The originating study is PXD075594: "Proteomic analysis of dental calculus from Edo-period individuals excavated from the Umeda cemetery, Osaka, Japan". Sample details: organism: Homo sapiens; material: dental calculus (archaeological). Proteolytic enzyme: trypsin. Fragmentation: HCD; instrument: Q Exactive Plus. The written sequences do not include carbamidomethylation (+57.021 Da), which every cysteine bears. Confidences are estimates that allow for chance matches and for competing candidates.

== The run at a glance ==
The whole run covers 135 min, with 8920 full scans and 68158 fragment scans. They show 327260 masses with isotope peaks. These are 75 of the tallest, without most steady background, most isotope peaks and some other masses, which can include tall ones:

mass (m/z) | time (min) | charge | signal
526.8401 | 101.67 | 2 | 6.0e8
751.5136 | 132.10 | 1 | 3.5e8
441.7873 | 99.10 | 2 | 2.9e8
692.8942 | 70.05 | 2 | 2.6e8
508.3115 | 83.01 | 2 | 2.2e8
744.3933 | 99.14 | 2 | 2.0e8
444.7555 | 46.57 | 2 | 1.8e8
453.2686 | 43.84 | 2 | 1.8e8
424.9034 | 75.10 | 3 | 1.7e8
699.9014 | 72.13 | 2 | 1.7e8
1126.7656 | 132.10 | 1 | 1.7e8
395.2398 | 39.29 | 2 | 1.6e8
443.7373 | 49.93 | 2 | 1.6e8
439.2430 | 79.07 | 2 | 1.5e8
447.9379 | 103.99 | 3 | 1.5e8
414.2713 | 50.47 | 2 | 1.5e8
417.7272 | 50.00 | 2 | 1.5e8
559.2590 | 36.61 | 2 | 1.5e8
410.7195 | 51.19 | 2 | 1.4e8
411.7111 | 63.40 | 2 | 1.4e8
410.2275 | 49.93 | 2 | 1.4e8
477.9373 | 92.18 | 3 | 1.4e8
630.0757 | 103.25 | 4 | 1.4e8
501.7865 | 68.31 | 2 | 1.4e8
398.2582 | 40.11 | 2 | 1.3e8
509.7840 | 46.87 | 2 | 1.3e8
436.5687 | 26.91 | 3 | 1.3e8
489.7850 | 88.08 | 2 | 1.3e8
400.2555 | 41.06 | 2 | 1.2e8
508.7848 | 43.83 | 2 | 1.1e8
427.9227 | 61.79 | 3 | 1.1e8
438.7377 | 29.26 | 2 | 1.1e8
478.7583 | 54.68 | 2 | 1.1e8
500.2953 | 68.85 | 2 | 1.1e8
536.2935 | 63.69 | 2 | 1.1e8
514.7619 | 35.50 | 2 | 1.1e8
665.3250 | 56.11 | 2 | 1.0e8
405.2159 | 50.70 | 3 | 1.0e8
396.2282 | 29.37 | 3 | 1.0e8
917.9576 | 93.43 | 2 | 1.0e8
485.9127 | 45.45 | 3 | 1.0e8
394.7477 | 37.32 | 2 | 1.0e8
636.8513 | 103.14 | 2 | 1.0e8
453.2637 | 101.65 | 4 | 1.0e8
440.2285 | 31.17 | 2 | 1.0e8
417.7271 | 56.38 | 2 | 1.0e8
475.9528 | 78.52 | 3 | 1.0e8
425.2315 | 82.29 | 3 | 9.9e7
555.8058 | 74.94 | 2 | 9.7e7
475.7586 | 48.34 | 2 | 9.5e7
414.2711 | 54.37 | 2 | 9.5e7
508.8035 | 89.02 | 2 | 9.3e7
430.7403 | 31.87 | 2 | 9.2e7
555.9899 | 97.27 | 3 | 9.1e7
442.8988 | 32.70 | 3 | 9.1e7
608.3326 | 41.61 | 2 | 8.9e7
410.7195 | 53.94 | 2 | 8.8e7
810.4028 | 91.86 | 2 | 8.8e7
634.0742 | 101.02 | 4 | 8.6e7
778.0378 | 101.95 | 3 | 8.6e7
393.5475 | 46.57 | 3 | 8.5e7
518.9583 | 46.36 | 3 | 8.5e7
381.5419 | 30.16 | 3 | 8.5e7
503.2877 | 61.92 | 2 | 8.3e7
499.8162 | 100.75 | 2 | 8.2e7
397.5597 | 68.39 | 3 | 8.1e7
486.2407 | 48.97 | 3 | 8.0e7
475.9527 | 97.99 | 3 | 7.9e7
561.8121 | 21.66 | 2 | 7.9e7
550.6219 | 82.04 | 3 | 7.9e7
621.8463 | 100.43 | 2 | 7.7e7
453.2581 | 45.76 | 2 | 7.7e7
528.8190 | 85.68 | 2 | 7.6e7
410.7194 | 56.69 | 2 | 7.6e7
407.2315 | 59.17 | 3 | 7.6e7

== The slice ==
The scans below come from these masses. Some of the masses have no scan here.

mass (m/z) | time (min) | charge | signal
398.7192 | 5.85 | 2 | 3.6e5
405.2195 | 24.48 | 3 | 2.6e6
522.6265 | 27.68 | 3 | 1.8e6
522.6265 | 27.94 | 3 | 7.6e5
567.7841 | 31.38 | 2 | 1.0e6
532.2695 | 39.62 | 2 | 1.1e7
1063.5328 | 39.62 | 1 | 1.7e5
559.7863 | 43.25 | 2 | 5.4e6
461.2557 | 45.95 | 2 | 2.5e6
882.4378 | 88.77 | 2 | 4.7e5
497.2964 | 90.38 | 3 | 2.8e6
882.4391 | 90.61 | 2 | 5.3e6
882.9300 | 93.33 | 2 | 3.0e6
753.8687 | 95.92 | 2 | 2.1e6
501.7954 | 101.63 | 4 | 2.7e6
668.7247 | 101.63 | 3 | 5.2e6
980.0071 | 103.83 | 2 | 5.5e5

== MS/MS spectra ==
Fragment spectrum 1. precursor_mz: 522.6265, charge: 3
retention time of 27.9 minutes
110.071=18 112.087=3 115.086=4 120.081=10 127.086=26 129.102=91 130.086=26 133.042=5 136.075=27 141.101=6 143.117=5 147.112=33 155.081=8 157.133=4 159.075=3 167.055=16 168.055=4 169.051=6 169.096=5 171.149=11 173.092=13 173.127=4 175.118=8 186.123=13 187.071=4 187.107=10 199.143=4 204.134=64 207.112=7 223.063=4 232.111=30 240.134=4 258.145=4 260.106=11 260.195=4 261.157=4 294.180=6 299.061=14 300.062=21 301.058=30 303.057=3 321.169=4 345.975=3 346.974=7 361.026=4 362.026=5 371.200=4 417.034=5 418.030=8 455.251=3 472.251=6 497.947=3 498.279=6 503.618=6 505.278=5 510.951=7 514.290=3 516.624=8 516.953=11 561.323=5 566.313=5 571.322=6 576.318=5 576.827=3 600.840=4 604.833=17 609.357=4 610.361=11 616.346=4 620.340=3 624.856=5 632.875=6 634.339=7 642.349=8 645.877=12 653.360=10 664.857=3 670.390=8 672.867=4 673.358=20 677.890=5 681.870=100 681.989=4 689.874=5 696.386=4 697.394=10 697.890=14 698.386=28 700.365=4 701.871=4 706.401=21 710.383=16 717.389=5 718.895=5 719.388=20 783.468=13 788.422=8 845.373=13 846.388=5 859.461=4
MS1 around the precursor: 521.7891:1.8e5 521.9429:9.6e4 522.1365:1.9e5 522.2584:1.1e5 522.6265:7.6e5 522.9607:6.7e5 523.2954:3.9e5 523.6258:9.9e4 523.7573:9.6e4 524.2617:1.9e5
Peak assignments: b(12)^2 (681.870) | y(1)-H2O (129.102) | y(2) (204.134) | y(1) (147.112) | a(2) (127.086) | y(1)-NH3 (130.086) | y(12)^2 (706.401) | b(12)-NH3^2 (673.358) | H immonium (110.071) | b(13)^2 (710.383) | y(12)-NH3^2 (697.890) | y(2)-H2O (186.123) | p-NH3^3 (516.953) | y(2)-NH3 (187.107) | y(12)-H2O^2 (697.394) | F immonium (120.081) | p-H2O^3 (516.624) | b(2) (155.081) | y(13)^3 (503.618) | y(11)^2 (677.890) | b(10)-NH3^2 (566.313) | b(12)-H2O^2 (672.867) | y(10)^2 (609.357) | b(13)-NH3^2 (701.871) | y(10)-NH3^2 (600.840) | R-NH3 immonium (112.087)
Assignment: GPGHLVRRQFVDGK (good)

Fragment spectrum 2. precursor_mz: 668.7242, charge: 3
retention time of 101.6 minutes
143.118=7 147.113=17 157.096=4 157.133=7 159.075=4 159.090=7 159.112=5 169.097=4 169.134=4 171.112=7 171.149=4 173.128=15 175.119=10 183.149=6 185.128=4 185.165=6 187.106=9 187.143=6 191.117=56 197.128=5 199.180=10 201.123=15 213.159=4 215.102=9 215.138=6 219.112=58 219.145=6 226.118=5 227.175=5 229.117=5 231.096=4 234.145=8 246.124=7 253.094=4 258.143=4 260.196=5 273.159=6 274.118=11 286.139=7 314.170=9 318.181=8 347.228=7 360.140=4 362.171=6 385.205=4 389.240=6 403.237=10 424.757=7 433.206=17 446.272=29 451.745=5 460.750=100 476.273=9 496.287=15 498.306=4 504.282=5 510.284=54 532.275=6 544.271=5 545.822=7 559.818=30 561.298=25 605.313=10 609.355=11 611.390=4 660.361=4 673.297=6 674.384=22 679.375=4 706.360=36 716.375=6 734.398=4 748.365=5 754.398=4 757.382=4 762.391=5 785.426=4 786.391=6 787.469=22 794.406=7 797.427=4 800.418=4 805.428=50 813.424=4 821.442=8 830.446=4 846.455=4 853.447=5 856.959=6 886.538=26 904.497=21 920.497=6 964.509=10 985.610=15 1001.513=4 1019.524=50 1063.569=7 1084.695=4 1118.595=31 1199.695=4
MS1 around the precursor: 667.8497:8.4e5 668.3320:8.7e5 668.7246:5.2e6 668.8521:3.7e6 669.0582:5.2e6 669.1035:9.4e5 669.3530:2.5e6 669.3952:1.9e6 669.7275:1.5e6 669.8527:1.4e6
Peak assignments: b(8)^2 (460.750) | b(9)^2 (510.284) | b(10)^2 (559.818) | y(4) (446.272) | y(8) (886.538) | y(5) (561.298) | y(6) (674.384) | y(7) (787.469) | y(9) (985.610) | b(11)^2 (609.355) | b(7)^2 (403.237) | y(1) (175.119) | internal DVV (314.170) | internal LDG (286.139) | b(8) (920.497) | b(8)-H2O^2 (451.745) | y(5)-NH3 (544.271) | y(11) (1199.695) | b(4) (498.306) | b(5) (611.390) | y(12)-NH3^2 (660.361)
Assignment: RLVELGHDVVVLLDGITR (firm)

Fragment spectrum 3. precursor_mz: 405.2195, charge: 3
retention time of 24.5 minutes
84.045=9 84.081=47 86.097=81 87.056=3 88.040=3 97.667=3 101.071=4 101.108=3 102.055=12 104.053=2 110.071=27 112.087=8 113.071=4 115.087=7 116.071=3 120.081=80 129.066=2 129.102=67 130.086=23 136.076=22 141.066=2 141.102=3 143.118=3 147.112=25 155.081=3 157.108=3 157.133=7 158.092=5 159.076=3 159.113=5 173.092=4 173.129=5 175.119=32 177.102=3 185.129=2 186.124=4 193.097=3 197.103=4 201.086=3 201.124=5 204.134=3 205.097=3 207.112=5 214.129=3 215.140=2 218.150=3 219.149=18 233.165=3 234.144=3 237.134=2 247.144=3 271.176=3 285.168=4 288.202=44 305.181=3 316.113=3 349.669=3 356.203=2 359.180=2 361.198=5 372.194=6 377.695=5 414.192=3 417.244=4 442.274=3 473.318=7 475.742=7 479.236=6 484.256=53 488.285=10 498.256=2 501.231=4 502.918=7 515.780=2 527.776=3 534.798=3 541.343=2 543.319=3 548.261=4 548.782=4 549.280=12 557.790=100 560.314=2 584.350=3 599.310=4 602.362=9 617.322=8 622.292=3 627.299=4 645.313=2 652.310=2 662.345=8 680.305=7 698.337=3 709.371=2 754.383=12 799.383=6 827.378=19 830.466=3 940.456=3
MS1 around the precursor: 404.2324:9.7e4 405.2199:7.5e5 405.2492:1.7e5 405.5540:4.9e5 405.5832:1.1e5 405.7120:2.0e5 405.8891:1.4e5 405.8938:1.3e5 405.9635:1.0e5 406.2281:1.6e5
Peak assignments: y(9)^2 (557.790) | L/I immonium (86.097) | F immonium (120.081) | y(8)^2 (484.256) | y(2) (288.202) | y(1) (175.119) | H immonium (110.071) | a(2) (219.149) | E immonium (102.055) | y(6) (754.383) | y(9)-NH3^2 (549.280) | y(4) (488.285) | E-H2O immonium (84.045) | y(5) (617.322) | R-NH3 immonium (112.087) | y(8)-NH3^2 (475.742) | y(9)^3 (372.194) | y(6)^2 (377.695) | internal FGR (361.198) | y(1)-NH3 (158.092) | y(9)-H2O^2 (548.782) | internal EA-CO (173.092) | y(3) (417.244) | y(5)-H2O (599.310) | internal EA (201.086) | y(1)-H2O (157.108) | internal FG (205.097) | y(2)-NH3 (271.176) | internal FG-CO (177.102) | internal GR (214.129) | b(2) (247.144) | internal FGRH (498.256)
Assignment: VFGRHEAEIR (firm)

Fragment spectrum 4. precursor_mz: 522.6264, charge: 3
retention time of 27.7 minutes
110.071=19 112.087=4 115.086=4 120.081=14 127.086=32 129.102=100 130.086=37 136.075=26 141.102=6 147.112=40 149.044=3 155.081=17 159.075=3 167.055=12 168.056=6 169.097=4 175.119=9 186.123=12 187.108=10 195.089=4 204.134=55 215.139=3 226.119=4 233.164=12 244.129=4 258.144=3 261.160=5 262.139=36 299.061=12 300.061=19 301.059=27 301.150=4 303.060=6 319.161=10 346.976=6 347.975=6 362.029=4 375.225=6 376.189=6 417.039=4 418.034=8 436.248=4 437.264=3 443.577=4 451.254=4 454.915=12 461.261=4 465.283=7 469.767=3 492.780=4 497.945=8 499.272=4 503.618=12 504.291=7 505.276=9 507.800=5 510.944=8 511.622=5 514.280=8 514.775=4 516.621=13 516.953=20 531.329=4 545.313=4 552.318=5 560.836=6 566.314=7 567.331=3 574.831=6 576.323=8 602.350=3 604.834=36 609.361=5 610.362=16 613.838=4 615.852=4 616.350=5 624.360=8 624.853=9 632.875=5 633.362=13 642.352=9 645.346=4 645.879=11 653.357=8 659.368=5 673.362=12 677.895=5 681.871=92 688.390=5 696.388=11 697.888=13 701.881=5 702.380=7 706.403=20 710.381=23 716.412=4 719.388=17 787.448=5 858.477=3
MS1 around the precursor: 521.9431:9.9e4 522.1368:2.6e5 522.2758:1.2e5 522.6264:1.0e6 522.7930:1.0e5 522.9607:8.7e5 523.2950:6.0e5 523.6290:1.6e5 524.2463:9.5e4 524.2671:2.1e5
The same precursor as scan 1 and at about the same time. Recurring here: that scan's b(12)^2, b(13)^2, y(1), y(2), y(10)^2, y(11)^2, y(12)^2 and y(13)^3.
Peak assignments: y(1)-H2O (129.102) | b(12)^2 (681.871) | y(2) (204.134) | y(1) (147.112) | y(1)-NH3 (130.086) | a(2) (127.086) | b(13)^2 (710.381) | y(12)^2 (706.403) | p-NH3^3 (516.953) | H immonium (110.071) | b(2) (155.081) | F immonium (120.081) | y(12)-NH3^2 (697.888) | p-H2O^3 (516.621) | y(2)-H2O (186.123) | b(12)-NH3^2 (673.362) | y(13)^3 (503.618) | y(2)-NH3 (187.108) | y(3) (319.161) | b(11)^2 (624.360) | b(10)-NH3^2 (566.314) | b(13)-NH3^2 13C (702.380) | internal PGHLV (504.291) | b(10)^2 (574.831) | y(11)^2 (677.895) | b(13)-NH3^2 (701.881) | b(11)-NH3^2 13C (616.350) | y(10)^2 (609.361) | b(11)-NH3^2 (615.852) | y(3)-H2O (301.150) | internal GH (195.089) | b(9)-NH3^2 (492.780) | R-NH3 immonium (112.087) | b(8)^2 (437.264)
Assignment: GPGHLVRRQFVDGK (firm)

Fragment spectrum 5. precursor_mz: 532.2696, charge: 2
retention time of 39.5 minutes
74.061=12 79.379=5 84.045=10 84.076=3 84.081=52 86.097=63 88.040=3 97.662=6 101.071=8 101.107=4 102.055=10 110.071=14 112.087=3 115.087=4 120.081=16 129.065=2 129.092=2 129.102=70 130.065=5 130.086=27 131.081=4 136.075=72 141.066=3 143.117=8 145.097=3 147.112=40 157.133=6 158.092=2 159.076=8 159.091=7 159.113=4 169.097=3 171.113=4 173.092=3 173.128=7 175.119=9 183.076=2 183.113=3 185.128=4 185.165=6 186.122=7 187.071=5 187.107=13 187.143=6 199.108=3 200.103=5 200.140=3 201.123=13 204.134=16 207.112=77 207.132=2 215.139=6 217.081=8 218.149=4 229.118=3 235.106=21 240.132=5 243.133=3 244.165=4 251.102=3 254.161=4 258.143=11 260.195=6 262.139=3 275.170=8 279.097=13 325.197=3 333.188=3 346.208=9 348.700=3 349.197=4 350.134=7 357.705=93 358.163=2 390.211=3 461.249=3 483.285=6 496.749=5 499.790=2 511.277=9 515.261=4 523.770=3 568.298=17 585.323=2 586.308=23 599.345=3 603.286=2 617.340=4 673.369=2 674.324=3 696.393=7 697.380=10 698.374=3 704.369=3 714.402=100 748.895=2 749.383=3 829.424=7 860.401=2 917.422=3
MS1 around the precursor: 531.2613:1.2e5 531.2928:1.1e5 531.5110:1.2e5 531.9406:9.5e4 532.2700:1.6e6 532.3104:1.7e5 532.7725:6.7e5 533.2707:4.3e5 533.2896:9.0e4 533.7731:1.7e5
Peak assignments: y(6) (714.402) | y(6)^2 (357.705) | a(2) (207.112) | Y immonium (136.075) | y(1)-H2O (129.102) | K-NH3 immonium (84.081) | y(1) (147.112) | y(1)-NH3 (130.086) | b(2) (235.106) | internal PRAWG (568.298) | y(2) (204.134) | internal YD (279.097) | y(2)-NH3 (187.107) | y(6)-NH3 (697.380) | internal PRAW (511.277) | b(3) (350.134) | W immonium (159.091) | y(7) (829.424) | y(2)-H2O (186.122) | y(8)^2 (496.749) | internal PR (254.161) | K immonium (101.107) | y(4) (461.249) | R-NH3 immonium (112.087) | b(8) (917.422) | b(6) (674.324) | internal YD-CO (251.102) | D immonium (88.040) | internal PRA (325.197) | y(3) (390.211) | b(7) (860.401) | b(5) (603.286)
Assignment: AYDPRAWGK (firm)

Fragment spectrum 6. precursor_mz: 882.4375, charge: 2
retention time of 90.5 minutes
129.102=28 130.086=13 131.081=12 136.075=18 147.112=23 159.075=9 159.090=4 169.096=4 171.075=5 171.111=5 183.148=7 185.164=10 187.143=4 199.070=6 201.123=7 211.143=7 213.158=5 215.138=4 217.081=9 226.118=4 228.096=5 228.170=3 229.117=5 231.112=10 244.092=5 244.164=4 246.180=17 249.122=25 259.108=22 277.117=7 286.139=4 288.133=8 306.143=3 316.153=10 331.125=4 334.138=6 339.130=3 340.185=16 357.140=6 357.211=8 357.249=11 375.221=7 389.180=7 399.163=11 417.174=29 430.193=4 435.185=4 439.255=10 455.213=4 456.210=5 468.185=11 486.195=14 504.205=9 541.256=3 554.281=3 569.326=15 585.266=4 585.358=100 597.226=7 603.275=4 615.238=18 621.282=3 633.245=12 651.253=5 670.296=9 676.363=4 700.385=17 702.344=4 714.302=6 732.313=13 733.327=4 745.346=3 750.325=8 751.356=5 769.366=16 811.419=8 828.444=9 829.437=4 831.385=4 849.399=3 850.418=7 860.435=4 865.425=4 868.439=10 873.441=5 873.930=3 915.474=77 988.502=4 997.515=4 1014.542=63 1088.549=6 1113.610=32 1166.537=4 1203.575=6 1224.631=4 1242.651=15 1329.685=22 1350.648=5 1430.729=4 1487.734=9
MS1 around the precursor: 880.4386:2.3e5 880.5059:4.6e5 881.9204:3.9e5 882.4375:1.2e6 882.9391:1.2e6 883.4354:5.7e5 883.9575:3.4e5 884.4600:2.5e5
Peak assignments: y(5) (585.358) | y(8) (915.474) | y(9) (1014.542) | y(10) (1113.610) | b(4)-H2O (417.174) | y(1)-H2O (129.102) | a(2) (249.122) | y(1) (147.112) | y(12) (1329.685) | b(2)-H2O (259.108) | y(2) (246.180) | y(6) (700.385) | internal PLE (340.185) | y(11) (1242.651) | b(7)-H2O (732.313) | y(1)-NH3 (130.086) | internal GT-CO (131.081) | b(6)-H2O (633.245) | internal PLEV (439.255) | internal SE (217.081) | y(7) (828.444) | b(5)-H2O (504.205) | internal GT (159.075) | b(7) (750.325) | y(7)-NH3 (811.419) | y(3)-H2O (357.211) | b(2) (277.117) | internal PL-CO (183.148) | internal PL (211.143) | y(3) (375.221) | internal EV-CO (201.123) | internal SE-H2O (199.070) | b(3) (334.138) | internal EV (229.117) | b(6) (651.253) | internal QD (244.092) | y(9)-NH3 (997.515) | y(13) (1430.729) | b(4) (435.185) | b(8)-H2O (831.385) | internal DPLE (455.213) | internal SQD (331.125) | internal VSQD (430.193) | y(11)-H2O (1224.631) | b(8) (849.399) | a(3) (306.143) | y(2)-H2O (228.170)
Assignment: EFGTSEVVSQDPLEVK (firm)

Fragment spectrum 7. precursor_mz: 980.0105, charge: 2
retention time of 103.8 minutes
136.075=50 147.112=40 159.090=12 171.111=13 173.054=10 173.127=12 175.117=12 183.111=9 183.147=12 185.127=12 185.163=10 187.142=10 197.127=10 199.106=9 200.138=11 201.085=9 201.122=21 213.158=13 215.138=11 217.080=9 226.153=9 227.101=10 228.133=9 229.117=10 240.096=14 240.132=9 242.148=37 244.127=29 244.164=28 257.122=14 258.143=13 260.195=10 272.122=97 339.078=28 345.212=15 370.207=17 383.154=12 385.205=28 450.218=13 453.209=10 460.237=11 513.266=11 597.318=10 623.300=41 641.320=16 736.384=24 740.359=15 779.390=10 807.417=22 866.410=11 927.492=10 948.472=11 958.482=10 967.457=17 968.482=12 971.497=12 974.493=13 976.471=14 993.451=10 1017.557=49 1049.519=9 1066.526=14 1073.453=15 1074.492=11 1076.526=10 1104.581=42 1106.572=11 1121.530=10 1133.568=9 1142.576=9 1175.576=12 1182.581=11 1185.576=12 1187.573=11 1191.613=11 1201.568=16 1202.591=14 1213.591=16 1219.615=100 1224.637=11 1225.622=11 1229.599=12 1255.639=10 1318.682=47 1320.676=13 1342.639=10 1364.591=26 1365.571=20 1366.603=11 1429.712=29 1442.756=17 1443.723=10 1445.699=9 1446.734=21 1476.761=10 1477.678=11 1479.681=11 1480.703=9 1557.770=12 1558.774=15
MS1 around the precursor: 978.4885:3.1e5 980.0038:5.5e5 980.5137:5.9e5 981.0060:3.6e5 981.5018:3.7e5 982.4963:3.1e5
Peak assignments: y(11) (1219.615) | b(3) (272.122) | Y immonium (136.075) | y(9) (1017.557) | y(12) (1318.682) | y(10) (1104.581) | y(5) (623.300) | y(1) (147.112) | internal LQ (242.148) | y(13)-NH3 (1429.712) | a(3) (244.127) | y(2) (244.164) | b(4) (385.205) | y(6) (736.384) | y(7) (807.417) | y(13) (1446.734) | internal LQQ (370.207) | b(6) (641.320) | y(14)-NH3 13C (1558.774) | y(3) (345.212) | internal QQ (257.122) | y(11)-NH3 (1202.591) | internal TP-CO (171.111) | internal VL (213.158) | p-NH3^2 (971.497) | internal LA (185.127) | y(14)-NH3 (1557.770) | internal QV-CO (200.138) | b(5) (513.266) | y(4) (460.237) | b(2) (173.054) | y(14)-NH3^2 (779.390) | internal VL-CO (185.163) | internal DT (217.080) | internal QV (228.133) | internal TP (199.106) | y(2)-H2O (226.153)
Assignment: DGVLQQVDSPLALYDTPK (firm)

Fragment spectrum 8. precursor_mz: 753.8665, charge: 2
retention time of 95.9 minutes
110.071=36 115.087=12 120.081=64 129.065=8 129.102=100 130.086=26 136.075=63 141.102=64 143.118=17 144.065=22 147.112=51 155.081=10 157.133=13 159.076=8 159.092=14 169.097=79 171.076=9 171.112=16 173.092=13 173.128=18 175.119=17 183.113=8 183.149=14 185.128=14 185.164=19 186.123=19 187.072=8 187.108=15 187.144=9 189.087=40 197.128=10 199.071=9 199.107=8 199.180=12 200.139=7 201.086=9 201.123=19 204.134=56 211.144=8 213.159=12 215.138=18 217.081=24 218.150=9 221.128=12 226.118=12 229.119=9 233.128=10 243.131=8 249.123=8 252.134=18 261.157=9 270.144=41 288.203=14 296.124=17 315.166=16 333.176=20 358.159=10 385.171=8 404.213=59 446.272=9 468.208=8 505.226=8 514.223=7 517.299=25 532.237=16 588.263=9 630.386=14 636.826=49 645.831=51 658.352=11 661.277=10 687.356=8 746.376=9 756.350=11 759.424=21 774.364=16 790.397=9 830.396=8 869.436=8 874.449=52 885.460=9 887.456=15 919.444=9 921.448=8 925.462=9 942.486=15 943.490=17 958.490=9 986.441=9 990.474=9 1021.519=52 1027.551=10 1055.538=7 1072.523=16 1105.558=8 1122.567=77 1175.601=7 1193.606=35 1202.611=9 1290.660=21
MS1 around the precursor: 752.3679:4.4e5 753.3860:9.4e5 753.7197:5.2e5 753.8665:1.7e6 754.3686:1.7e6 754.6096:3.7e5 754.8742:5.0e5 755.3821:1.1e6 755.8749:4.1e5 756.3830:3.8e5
Peak assignments: y(1)-H2O (129.102) | internal PA (169.097) | y(10) (1122.567) | F immonium (120.081) | internal PA-CO (141.102) | y(4) (404.213) | y(2) (204.134) | y(8) (874.449) | y(9) (1021.519) | y(1) (147.112) | y(12)^2 (645.831) | y(12)-H2O^2 (636.826) | internal TPA (270.144) | a(2) (189.087) | y(11) (1193.606) | y(1)-NH3 (130.086) | y(5) (517.299) | b(2) (217.081) | y(7) (759.424) | y(12) (1290.660) | y(3) (333.176) | y(2)-H2O (186.123) | internal EL-CO (215.138) | internal TPA-H2O (252.134) | b(3)-H2O (296.124) | internal TP-CO (171.112) | y(3)-H2O (315.166) | internal PATFD (532.237) | y(2)-NH3 (187.108) | y(6) (630.386) | internal IA (185.128) | internal IA-CO (157.133) | internal AT (173.092) | internal TF-CO (221.128) | internal AT-H2O (155.081) | internal DEL (358.159) | b(2)-H2O (199.071) | internal AQ(deam) (201.086) | b(5)-H2O (468.208) | internal TP (199.107) | internal FDEL (505.226) | internal Q(deam)G (187.072) | y(13)-H2O^2 (687.356) | internal Q(deam)G-CO (159.076) | internal EL (243.131) | b(4) (385.171) | internal TF (249.123) | y(11)-H2O (1175.601)
Assignment: DTPATFDELIAQ(deam)GK (firm)

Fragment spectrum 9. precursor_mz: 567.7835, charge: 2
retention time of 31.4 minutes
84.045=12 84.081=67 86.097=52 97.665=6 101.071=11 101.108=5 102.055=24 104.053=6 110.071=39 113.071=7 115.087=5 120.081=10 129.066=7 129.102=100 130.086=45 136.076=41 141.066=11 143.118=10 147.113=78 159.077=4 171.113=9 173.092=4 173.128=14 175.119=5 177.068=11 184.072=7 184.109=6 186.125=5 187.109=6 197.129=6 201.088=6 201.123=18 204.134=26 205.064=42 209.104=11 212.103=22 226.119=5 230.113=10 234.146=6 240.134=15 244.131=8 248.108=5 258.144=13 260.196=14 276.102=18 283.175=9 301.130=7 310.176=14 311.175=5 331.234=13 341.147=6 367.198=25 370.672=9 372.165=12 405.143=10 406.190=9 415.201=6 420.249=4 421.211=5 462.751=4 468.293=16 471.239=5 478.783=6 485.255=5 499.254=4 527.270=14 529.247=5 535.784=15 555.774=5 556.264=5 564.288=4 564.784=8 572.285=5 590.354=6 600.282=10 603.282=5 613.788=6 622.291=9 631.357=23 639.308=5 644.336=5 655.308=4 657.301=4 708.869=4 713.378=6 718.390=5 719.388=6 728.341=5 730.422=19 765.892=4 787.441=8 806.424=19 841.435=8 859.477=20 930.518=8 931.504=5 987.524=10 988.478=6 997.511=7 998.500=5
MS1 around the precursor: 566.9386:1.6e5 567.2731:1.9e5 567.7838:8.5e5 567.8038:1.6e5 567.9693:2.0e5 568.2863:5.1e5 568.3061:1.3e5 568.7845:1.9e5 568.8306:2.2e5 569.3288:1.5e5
Peak assignments: y(1)-H2O (129.102) | y(1) (147.113) | K-NH3 immonium (84.081) | L/I immonium (86.097) | y(1)-NH3 (130.086) | b(2) (205.064) | Y immonium (136.076) | H immonium (110.071) | E immonium (102.055) | y(5) (631.357) | b(3)-CH4SO (212.103) | y(7) (859.477) | y(6) (730.422) | b(3) (276.102) | y(4) (468.293) | p-CH4SO^2 (535.784) | y(2) (260.196) | y(3) (331.234) | E-H2O immonium (84.045) | internal YHA (372.165) | a(2) (177.068) | b(2)-CH4SO (141.066) | y(9) (987.524) | b(4) (405.143) | b(4)-CH4SO (341.147) | M immonium (104.053) | a(3) (248.108) | y(9)-H2O^2 (485.255) | K immonium (101.108)
Assignment: M(ox)GAEVYHALK (firm)

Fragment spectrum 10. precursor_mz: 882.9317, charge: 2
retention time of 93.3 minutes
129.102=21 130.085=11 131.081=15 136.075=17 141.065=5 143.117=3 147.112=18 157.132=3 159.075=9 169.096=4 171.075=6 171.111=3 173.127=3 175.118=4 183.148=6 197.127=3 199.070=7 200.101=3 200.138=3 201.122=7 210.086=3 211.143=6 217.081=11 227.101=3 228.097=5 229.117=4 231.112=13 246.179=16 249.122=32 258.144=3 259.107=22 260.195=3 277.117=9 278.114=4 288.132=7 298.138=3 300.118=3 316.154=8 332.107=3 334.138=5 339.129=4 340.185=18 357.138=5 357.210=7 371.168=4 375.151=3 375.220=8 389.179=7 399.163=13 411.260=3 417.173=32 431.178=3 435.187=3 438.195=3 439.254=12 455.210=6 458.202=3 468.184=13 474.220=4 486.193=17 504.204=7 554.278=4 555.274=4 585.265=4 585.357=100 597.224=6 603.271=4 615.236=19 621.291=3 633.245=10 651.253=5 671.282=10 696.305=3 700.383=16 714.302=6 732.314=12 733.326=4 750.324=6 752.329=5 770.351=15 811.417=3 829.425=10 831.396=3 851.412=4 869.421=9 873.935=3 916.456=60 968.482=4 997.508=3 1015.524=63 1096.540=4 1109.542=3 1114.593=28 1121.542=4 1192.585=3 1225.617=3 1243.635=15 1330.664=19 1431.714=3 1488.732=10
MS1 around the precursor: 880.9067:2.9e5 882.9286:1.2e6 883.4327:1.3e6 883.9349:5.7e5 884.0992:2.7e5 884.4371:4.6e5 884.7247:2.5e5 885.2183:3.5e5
Compared with scan 6, the neutral mass is about 0.99 Da heavier. Recurring here: scan 6's b(4), b(6), b(7), y(1), y(2), y(3), y(5) and y(6). Moved by the same mass: scan 6's y(7) to 829.425, y(8) to 916.456, y(9) to 1015.524, y(10) to 1114.593, y(11) to 1243.635.
Peak assignments: y(5) (585.357) | y(9) (1015.524) | y(8) (916.456) | a(2) (249.122) | b(4)-H2O (417.173) | y(10) (1114.593) | b(2)-H2O (259.107) | y(1)-H2O (129.102) | y(12) (1330.664) | y(1) (147.112) | internal PLE (340.185) | y(2) (246.179) | y(6) (700.383) | internal GT-CO (131.081) | y(11) (1243.635) | b(7)-H2O (732.314) | internal PLEV (439.254) | y(1)-NH3 (130.085) | internal SE (217.081) | y(7) (829.425) | b(6)-H2O (633.245) | y(14) (1488.732) | b(2) (277.117) | internal GT (159.075) | y(3) (375.220) | y(3)-H2O (357.210) | internal SE-H2O (199.070) | b(5)-H2O (504.204) | internal EV-CO (201.122) | internal Q(deam)DPL (455.210) | internal PL (211.143) | b(7) (750.324) | internal PL-CO (183.148) | b(3) (334.138) | b(6) (651.253) | internal GT-H2O (141.065) | internal EV (229.117) | internal GTSE (375.151) | y(11)-H2O (1225.617) | internal SQ(deam)D (332.107) | b(4) (435.187) | y(13) (1431.714) | y(7)-H2O (811.417) | internal VSQ(deam)D (431.178) | y(9)-H2O (997.508)
Assignment: EFGTSEVVSQ(deam)DPLEVK (firm)

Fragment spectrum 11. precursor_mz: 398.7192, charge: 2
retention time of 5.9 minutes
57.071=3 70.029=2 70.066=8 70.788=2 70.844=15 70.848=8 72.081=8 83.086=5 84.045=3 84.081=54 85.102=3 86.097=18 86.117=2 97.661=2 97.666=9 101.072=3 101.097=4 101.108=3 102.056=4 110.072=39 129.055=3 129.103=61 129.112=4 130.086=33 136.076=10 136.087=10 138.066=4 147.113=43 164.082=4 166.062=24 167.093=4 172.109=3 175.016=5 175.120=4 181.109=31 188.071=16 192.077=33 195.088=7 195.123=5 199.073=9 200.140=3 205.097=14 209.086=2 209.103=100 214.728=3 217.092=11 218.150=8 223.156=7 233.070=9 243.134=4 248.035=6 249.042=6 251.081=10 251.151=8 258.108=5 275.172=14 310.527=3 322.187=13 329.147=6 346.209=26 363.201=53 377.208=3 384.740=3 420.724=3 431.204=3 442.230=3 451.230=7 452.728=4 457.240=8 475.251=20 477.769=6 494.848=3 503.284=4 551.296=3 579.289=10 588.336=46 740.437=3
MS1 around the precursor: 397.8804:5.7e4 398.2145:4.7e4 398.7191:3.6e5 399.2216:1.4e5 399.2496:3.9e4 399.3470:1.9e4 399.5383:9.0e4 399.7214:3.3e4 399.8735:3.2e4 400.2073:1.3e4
Peak assignments: b(2) (209.103) | y(1)-H2O (129.103) | K-NH3 immonium (84.081) | y(7)^2 (363.201) | y(6) (588.336) | y(1) (147.113) | H immonium (110.072) | y(1)-NH3 (130.086) | a(2) (181.109) | y(4) (346.209) | y(5) (475.251) | L/I immonium (86.097) | y(3) (275.172) | b(3) (322.187) | b(6) (579.289) | y(5)-H2O (457.240) | y(2) (218.150) | internal HI (251.151) | internal HI-CO (223.156) | b(4) (451.230) | internal EAGA (329.147) | internal EAG (258.108) | E immonium (102.056) | internal IE (243.134) | a(6) (551.296) | E-H2O immonium (84.045) | K immonium (101.108) | y(2)-H2O (200.140)
Assignment: AHIEAGAK (firm)

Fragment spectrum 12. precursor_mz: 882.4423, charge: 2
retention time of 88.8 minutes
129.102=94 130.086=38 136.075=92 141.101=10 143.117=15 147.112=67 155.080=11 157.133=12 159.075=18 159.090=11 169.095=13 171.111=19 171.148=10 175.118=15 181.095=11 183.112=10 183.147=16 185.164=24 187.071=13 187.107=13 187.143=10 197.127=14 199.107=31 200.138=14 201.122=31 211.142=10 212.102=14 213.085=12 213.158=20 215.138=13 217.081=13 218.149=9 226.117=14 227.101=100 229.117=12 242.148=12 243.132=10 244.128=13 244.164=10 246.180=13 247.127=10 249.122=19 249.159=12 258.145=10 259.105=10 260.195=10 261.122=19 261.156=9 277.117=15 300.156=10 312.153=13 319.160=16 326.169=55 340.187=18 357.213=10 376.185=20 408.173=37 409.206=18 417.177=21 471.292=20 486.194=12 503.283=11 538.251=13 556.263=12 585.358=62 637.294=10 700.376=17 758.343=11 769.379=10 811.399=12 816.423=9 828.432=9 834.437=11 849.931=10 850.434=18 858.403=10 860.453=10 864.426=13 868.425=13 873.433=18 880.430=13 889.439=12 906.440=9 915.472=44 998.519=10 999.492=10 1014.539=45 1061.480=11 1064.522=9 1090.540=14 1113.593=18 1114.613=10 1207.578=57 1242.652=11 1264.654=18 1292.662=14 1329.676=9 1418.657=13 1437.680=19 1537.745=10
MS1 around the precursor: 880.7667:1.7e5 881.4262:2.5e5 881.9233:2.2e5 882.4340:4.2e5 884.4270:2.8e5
Same precursor as scan 6, but 2 min earlier. Shared peaks include scan 6's y(5), y(6), y(7), y(8), y(9), y(10), y(11) and y(12).
Peak assignments: y(1)-H2O (129.102) | y(1) (147.112) | y(5) (585.358) | internal DPL (326.169) | y(9) (1014.539) | y(8) (915.472) | y(1)-NH3 (130.086) | b(4)-H2O (417.177) | a(2) (249.122) | p-H2O^2 (873.433) | y(10) (1113.593) | internal PLE (340.187) | y(6) (700.376) | b(2) (277.117) | y(2) (246.180) | y(7)-NH3 (811.399) | y(11) (1242.652) | b(2)-H2O (259.105) | y(3)-H2O (357.213) | y(12) (1329.676) | y(7) (828.432)
Assignment: EFGTSEVVSQDPLEVK (firm)

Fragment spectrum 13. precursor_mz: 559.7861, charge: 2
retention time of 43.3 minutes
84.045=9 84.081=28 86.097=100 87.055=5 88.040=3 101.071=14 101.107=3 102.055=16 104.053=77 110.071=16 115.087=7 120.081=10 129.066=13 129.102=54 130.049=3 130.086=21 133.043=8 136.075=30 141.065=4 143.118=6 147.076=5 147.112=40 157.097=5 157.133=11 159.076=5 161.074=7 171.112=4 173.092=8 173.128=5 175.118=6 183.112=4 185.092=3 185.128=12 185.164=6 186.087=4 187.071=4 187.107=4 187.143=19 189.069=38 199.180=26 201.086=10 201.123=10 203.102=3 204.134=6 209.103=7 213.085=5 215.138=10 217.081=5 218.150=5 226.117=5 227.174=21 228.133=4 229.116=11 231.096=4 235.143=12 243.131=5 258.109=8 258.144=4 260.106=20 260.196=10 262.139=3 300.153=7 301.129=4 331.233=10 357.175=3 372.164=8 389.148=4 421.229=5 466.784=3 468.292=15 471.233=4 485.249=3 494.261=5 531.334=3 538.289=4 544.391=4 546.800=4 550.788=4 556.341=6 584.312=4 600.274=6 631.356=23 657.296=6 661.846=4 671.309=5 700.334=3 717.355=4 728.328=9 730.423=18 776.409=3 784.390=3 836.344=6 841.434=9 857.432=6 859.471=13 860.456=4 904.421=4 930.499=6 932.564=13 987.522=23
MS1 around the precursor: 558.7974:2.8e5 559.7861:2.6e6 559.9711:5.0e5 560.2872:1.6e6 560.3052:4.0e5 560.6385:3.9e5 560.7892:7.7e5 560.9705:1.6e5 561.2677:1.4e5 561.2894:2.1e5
Against scan 9, the neutral mass is about 15.99 Da lighter. Shared peaks include that scan's y(1), y(2), y(3), y(4), y(5), y(6), y(7) and y(9). Moved by the same mass: that scan's b(2) to 189.069, b(3) to 260.106, b(4) to 389.148.
Peak assignments: L/I immonium (86.097) | M immonium (104.053) | y(1)-H2O (129.102) | y(1) (147.112) | b(2) (189.069) | Y immonium (136.075) | K-NH3 immonium (84.081) | y(5) (631.356) | y(9) (987.522) | y(1)-NH3 (130.086) | b(3) (260.106) | y(6) (730.423) | E immonium (102.055) | H immonium (110.071) | y(4) (468.292) | internal GA-CO (101.071) | internal GA (129.066) | y(7) (859.471) | internal AL (185.128) | internal AL-CO (157.133) | internal EV (229.116) | internal AE (201.086) | internal EV-CO (201.123) | y(3) (331.233) | y(2) (260.196) | E-H2O immonium (84.045) | internal YHA (372.164) | internal AE-CO (173.092) | internal GAE (258.109) | internal AEV (300.153) | a(2) (161.074) | internal HA (209.103) | y(8) (930.499) | y(7)-H2O^2 (421.229) | y(9)^2 (494.261) | b(4) (389.148) | internal VYHA (471.233) | internal YH (301.129) | internal YHAL (485.249) | internal GAEV (357.175) | K immonium (101.107)
Assignment: MGAEVYHALK (firm)

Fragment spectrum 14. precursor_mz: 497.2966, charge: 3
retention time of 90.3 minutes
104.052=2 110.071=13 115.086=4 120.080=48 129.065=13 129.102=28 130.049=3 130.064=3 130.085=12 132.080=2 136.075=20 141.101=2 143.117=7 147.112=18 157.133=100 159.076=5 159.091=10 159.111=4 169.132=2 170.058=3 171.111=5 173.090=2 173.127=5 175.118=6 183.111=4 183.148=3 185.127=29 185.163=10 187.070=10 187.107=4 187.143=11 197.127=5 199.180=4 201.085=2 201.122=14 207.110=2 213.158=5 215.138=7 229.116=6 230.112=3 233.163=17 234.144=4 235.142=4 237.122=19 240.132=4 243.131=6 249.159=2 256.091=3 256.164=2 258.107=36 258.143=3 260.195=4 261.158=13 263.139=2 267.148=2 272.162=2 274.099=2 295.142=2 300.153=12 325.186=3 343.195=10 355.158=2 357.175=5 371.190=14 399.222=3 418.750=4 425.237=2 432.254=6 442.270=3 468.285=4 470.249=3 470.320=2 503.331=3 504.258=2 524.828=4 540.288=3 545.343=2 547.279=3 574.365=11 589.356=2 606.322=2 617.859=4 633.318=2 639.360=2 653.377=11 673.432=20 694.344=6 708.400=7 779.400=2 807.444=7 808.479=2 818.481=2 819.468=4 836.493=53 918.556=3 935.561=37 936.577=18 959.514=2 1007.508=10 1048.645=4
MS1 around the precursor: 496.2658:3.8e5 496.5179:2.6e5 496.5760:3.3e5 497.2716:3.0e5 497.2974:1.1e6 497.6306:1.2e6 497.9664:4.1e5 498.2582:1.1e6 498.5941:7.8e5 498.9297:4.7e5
Peak assignments: a(2) (157.133) | y(7) (836.493) | y(8) (935.561) | internal AGE (258.107) | b(2) (185.127) | y(1)-H2O (129.102) | Y immonium (136.075) | y(6) (673.432) | y(1) (147.112) | internal IAGE (371.190) | internal LS (201.122) | internal AG (129.065) | y(1)-NH3 (130.085) | internal GEI (300.153) | y(5) (574.365) | y(12)^2 (653.377) | internal IV-CO (185.163) | internal GE (187.070) | internal EI-CO (215.138) | internal VA-CO (143.117) | internal EI (243.131) | internal GE-CO (159.076) | internal IV (213.158) | internal LS-CO (173.127) | internal VA (171.111) | y(9)^2 (524.828) | y(11)^2 (617.859) | internal VY-CO (235.142) | y(7)-NH3 (819.468) | y(8)^2 (468.285) | internal LS-H2O (183.111) | y(2) (234.144) | y(7)^2 (418.750) | y(9) (1048.645) | y(4) (503.331) | internal GEIV (399.222) | y(7)-H2O (818.481) | b(3) (256.164) | internal VY (263.139)
Assignment: AIAGEIVYVARLSK (firm)

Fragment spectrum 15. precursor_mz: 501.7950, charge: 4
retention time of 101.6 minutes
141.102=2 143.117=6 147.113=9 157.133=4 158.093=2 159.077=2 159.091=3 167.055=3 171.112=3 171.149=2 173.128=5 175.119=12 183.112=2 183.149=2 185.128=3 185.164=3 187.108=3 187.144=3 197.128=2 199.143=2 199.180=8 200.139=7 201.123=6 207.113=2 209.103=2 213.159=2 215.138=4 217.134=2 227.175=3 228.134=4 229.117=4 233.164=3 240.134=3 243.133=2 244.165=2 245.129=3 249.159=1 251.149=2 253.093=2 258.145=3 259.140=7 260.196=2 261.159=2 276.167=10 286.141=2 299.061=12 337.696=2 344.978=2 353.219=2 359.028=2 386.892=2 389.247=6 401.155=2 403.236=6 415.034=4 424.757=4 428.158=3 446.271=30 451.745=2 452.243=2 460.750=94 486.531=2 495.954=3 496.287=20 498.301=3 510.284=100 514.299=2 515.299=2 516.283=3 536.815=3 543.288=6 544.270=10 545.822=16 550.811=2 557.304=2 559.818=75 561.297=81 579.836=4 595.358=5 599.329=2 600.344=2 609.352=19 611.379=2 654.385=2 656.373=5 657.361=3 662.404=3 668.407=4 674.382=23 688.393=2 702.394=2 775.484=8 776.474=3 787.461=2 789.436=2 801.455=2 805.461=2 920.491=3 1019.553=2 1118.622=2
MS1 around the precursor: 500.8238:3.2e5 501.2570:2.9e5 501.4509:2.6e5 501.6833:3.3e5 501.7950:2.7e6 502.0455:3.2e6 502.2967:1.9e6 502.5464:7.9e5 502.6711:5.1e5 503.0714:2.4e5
Same neutral mass as scan 2, in a different charge state and at about the same time. Recurring here: scan 2's b(9)^2, b(10)^2, b(11)^2, y(1), y(4), y(5), y(6) and y(7).
Peak assignments: b(9)^2 (510.284) | b(8)^2 (460.750) | y(5) (561.297) | b(10)^2 (559.818) | y(4) (446.271) | y(6) (674.382) | b(11)^2 (609.352) | y(1) (175.119) | y(5)-NH3 (544.270) | y(2) (276.167) | internal LL-CO (199.180) | y(2)-NH3 (259.140) | y(3) (389.247) | b(7)^2 (403.236) | internal VE-CO (201.123) | y(5)-H2O (543.288) | internal LG-CO (143.117) | y(6)-H2O (656.373) | b(6) (668.407) | internal IT (215.138) | internal VE (229.117) | internal LL (227.175) | b(4) (498.301) | internal LG (171.112) | internal LV-CO (185.164) | b(8) (920.491) | y(6)-NH3 (657.361) | internal IT-CO (187.144) | internal LV (213.159) | b(5) (611.379) | internal IT-H2O (197.128) | b(10)-H2O^2 (550.811) | y(1)-NH3 (158.093) | y(7) (787.461) | b(8)-H2O^2 13C (452.243) | b(7) (805.461) | b(8)-H2O^2 (451.745) | b(9) (1019.553) | y(13)-H2O^2 (688.393) | b(10) (1118.622) | internal VV-CO (171.149) | y(6)^2 (337.696) | internal EL (243.133) | internal VV (199.143) | internal HD (253.093) | internal LDG (286.141)
Assignment: RLVELGHDVVVLLDGITR (firm)

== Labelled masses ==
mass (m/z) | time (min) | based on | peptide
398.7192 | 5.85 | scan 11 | AHIEAGAK
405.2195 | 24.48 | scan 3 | VFGRHEAEIR
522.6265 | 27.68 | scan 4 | GPGHLVRRQFVDGK
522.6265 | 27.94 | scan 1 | GPGHLVRRQFVDGK
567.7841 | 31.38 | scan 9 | M(ox)GAEVYHALK
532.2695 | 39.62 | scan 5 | AYDPRAWGK
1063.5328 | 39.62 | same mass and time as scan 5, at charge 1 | AYDPRAWGK
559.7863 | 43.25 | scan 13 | MGAEVYHALK
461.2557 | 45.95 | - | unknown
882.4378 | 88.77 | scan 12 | EFGTSEVVSQDPLEVK
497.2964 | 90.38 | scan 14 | AIAGEIVYVARLSK
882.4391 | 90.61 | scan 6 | EFGTSEVVSQDPLEVK
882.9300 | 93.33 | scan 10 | EFGTSEVVSQ(deam)DPLEVK
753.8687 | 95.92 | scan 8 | DTPATFDELIAQ(deam)GK
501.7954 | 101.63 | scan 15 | RLVELGHDVVVLLDGITR
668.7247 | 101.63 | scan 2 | RLVELGHDVVVLLDGITR
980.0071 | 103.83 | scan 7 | DGVLQQVDSPLALYDTPK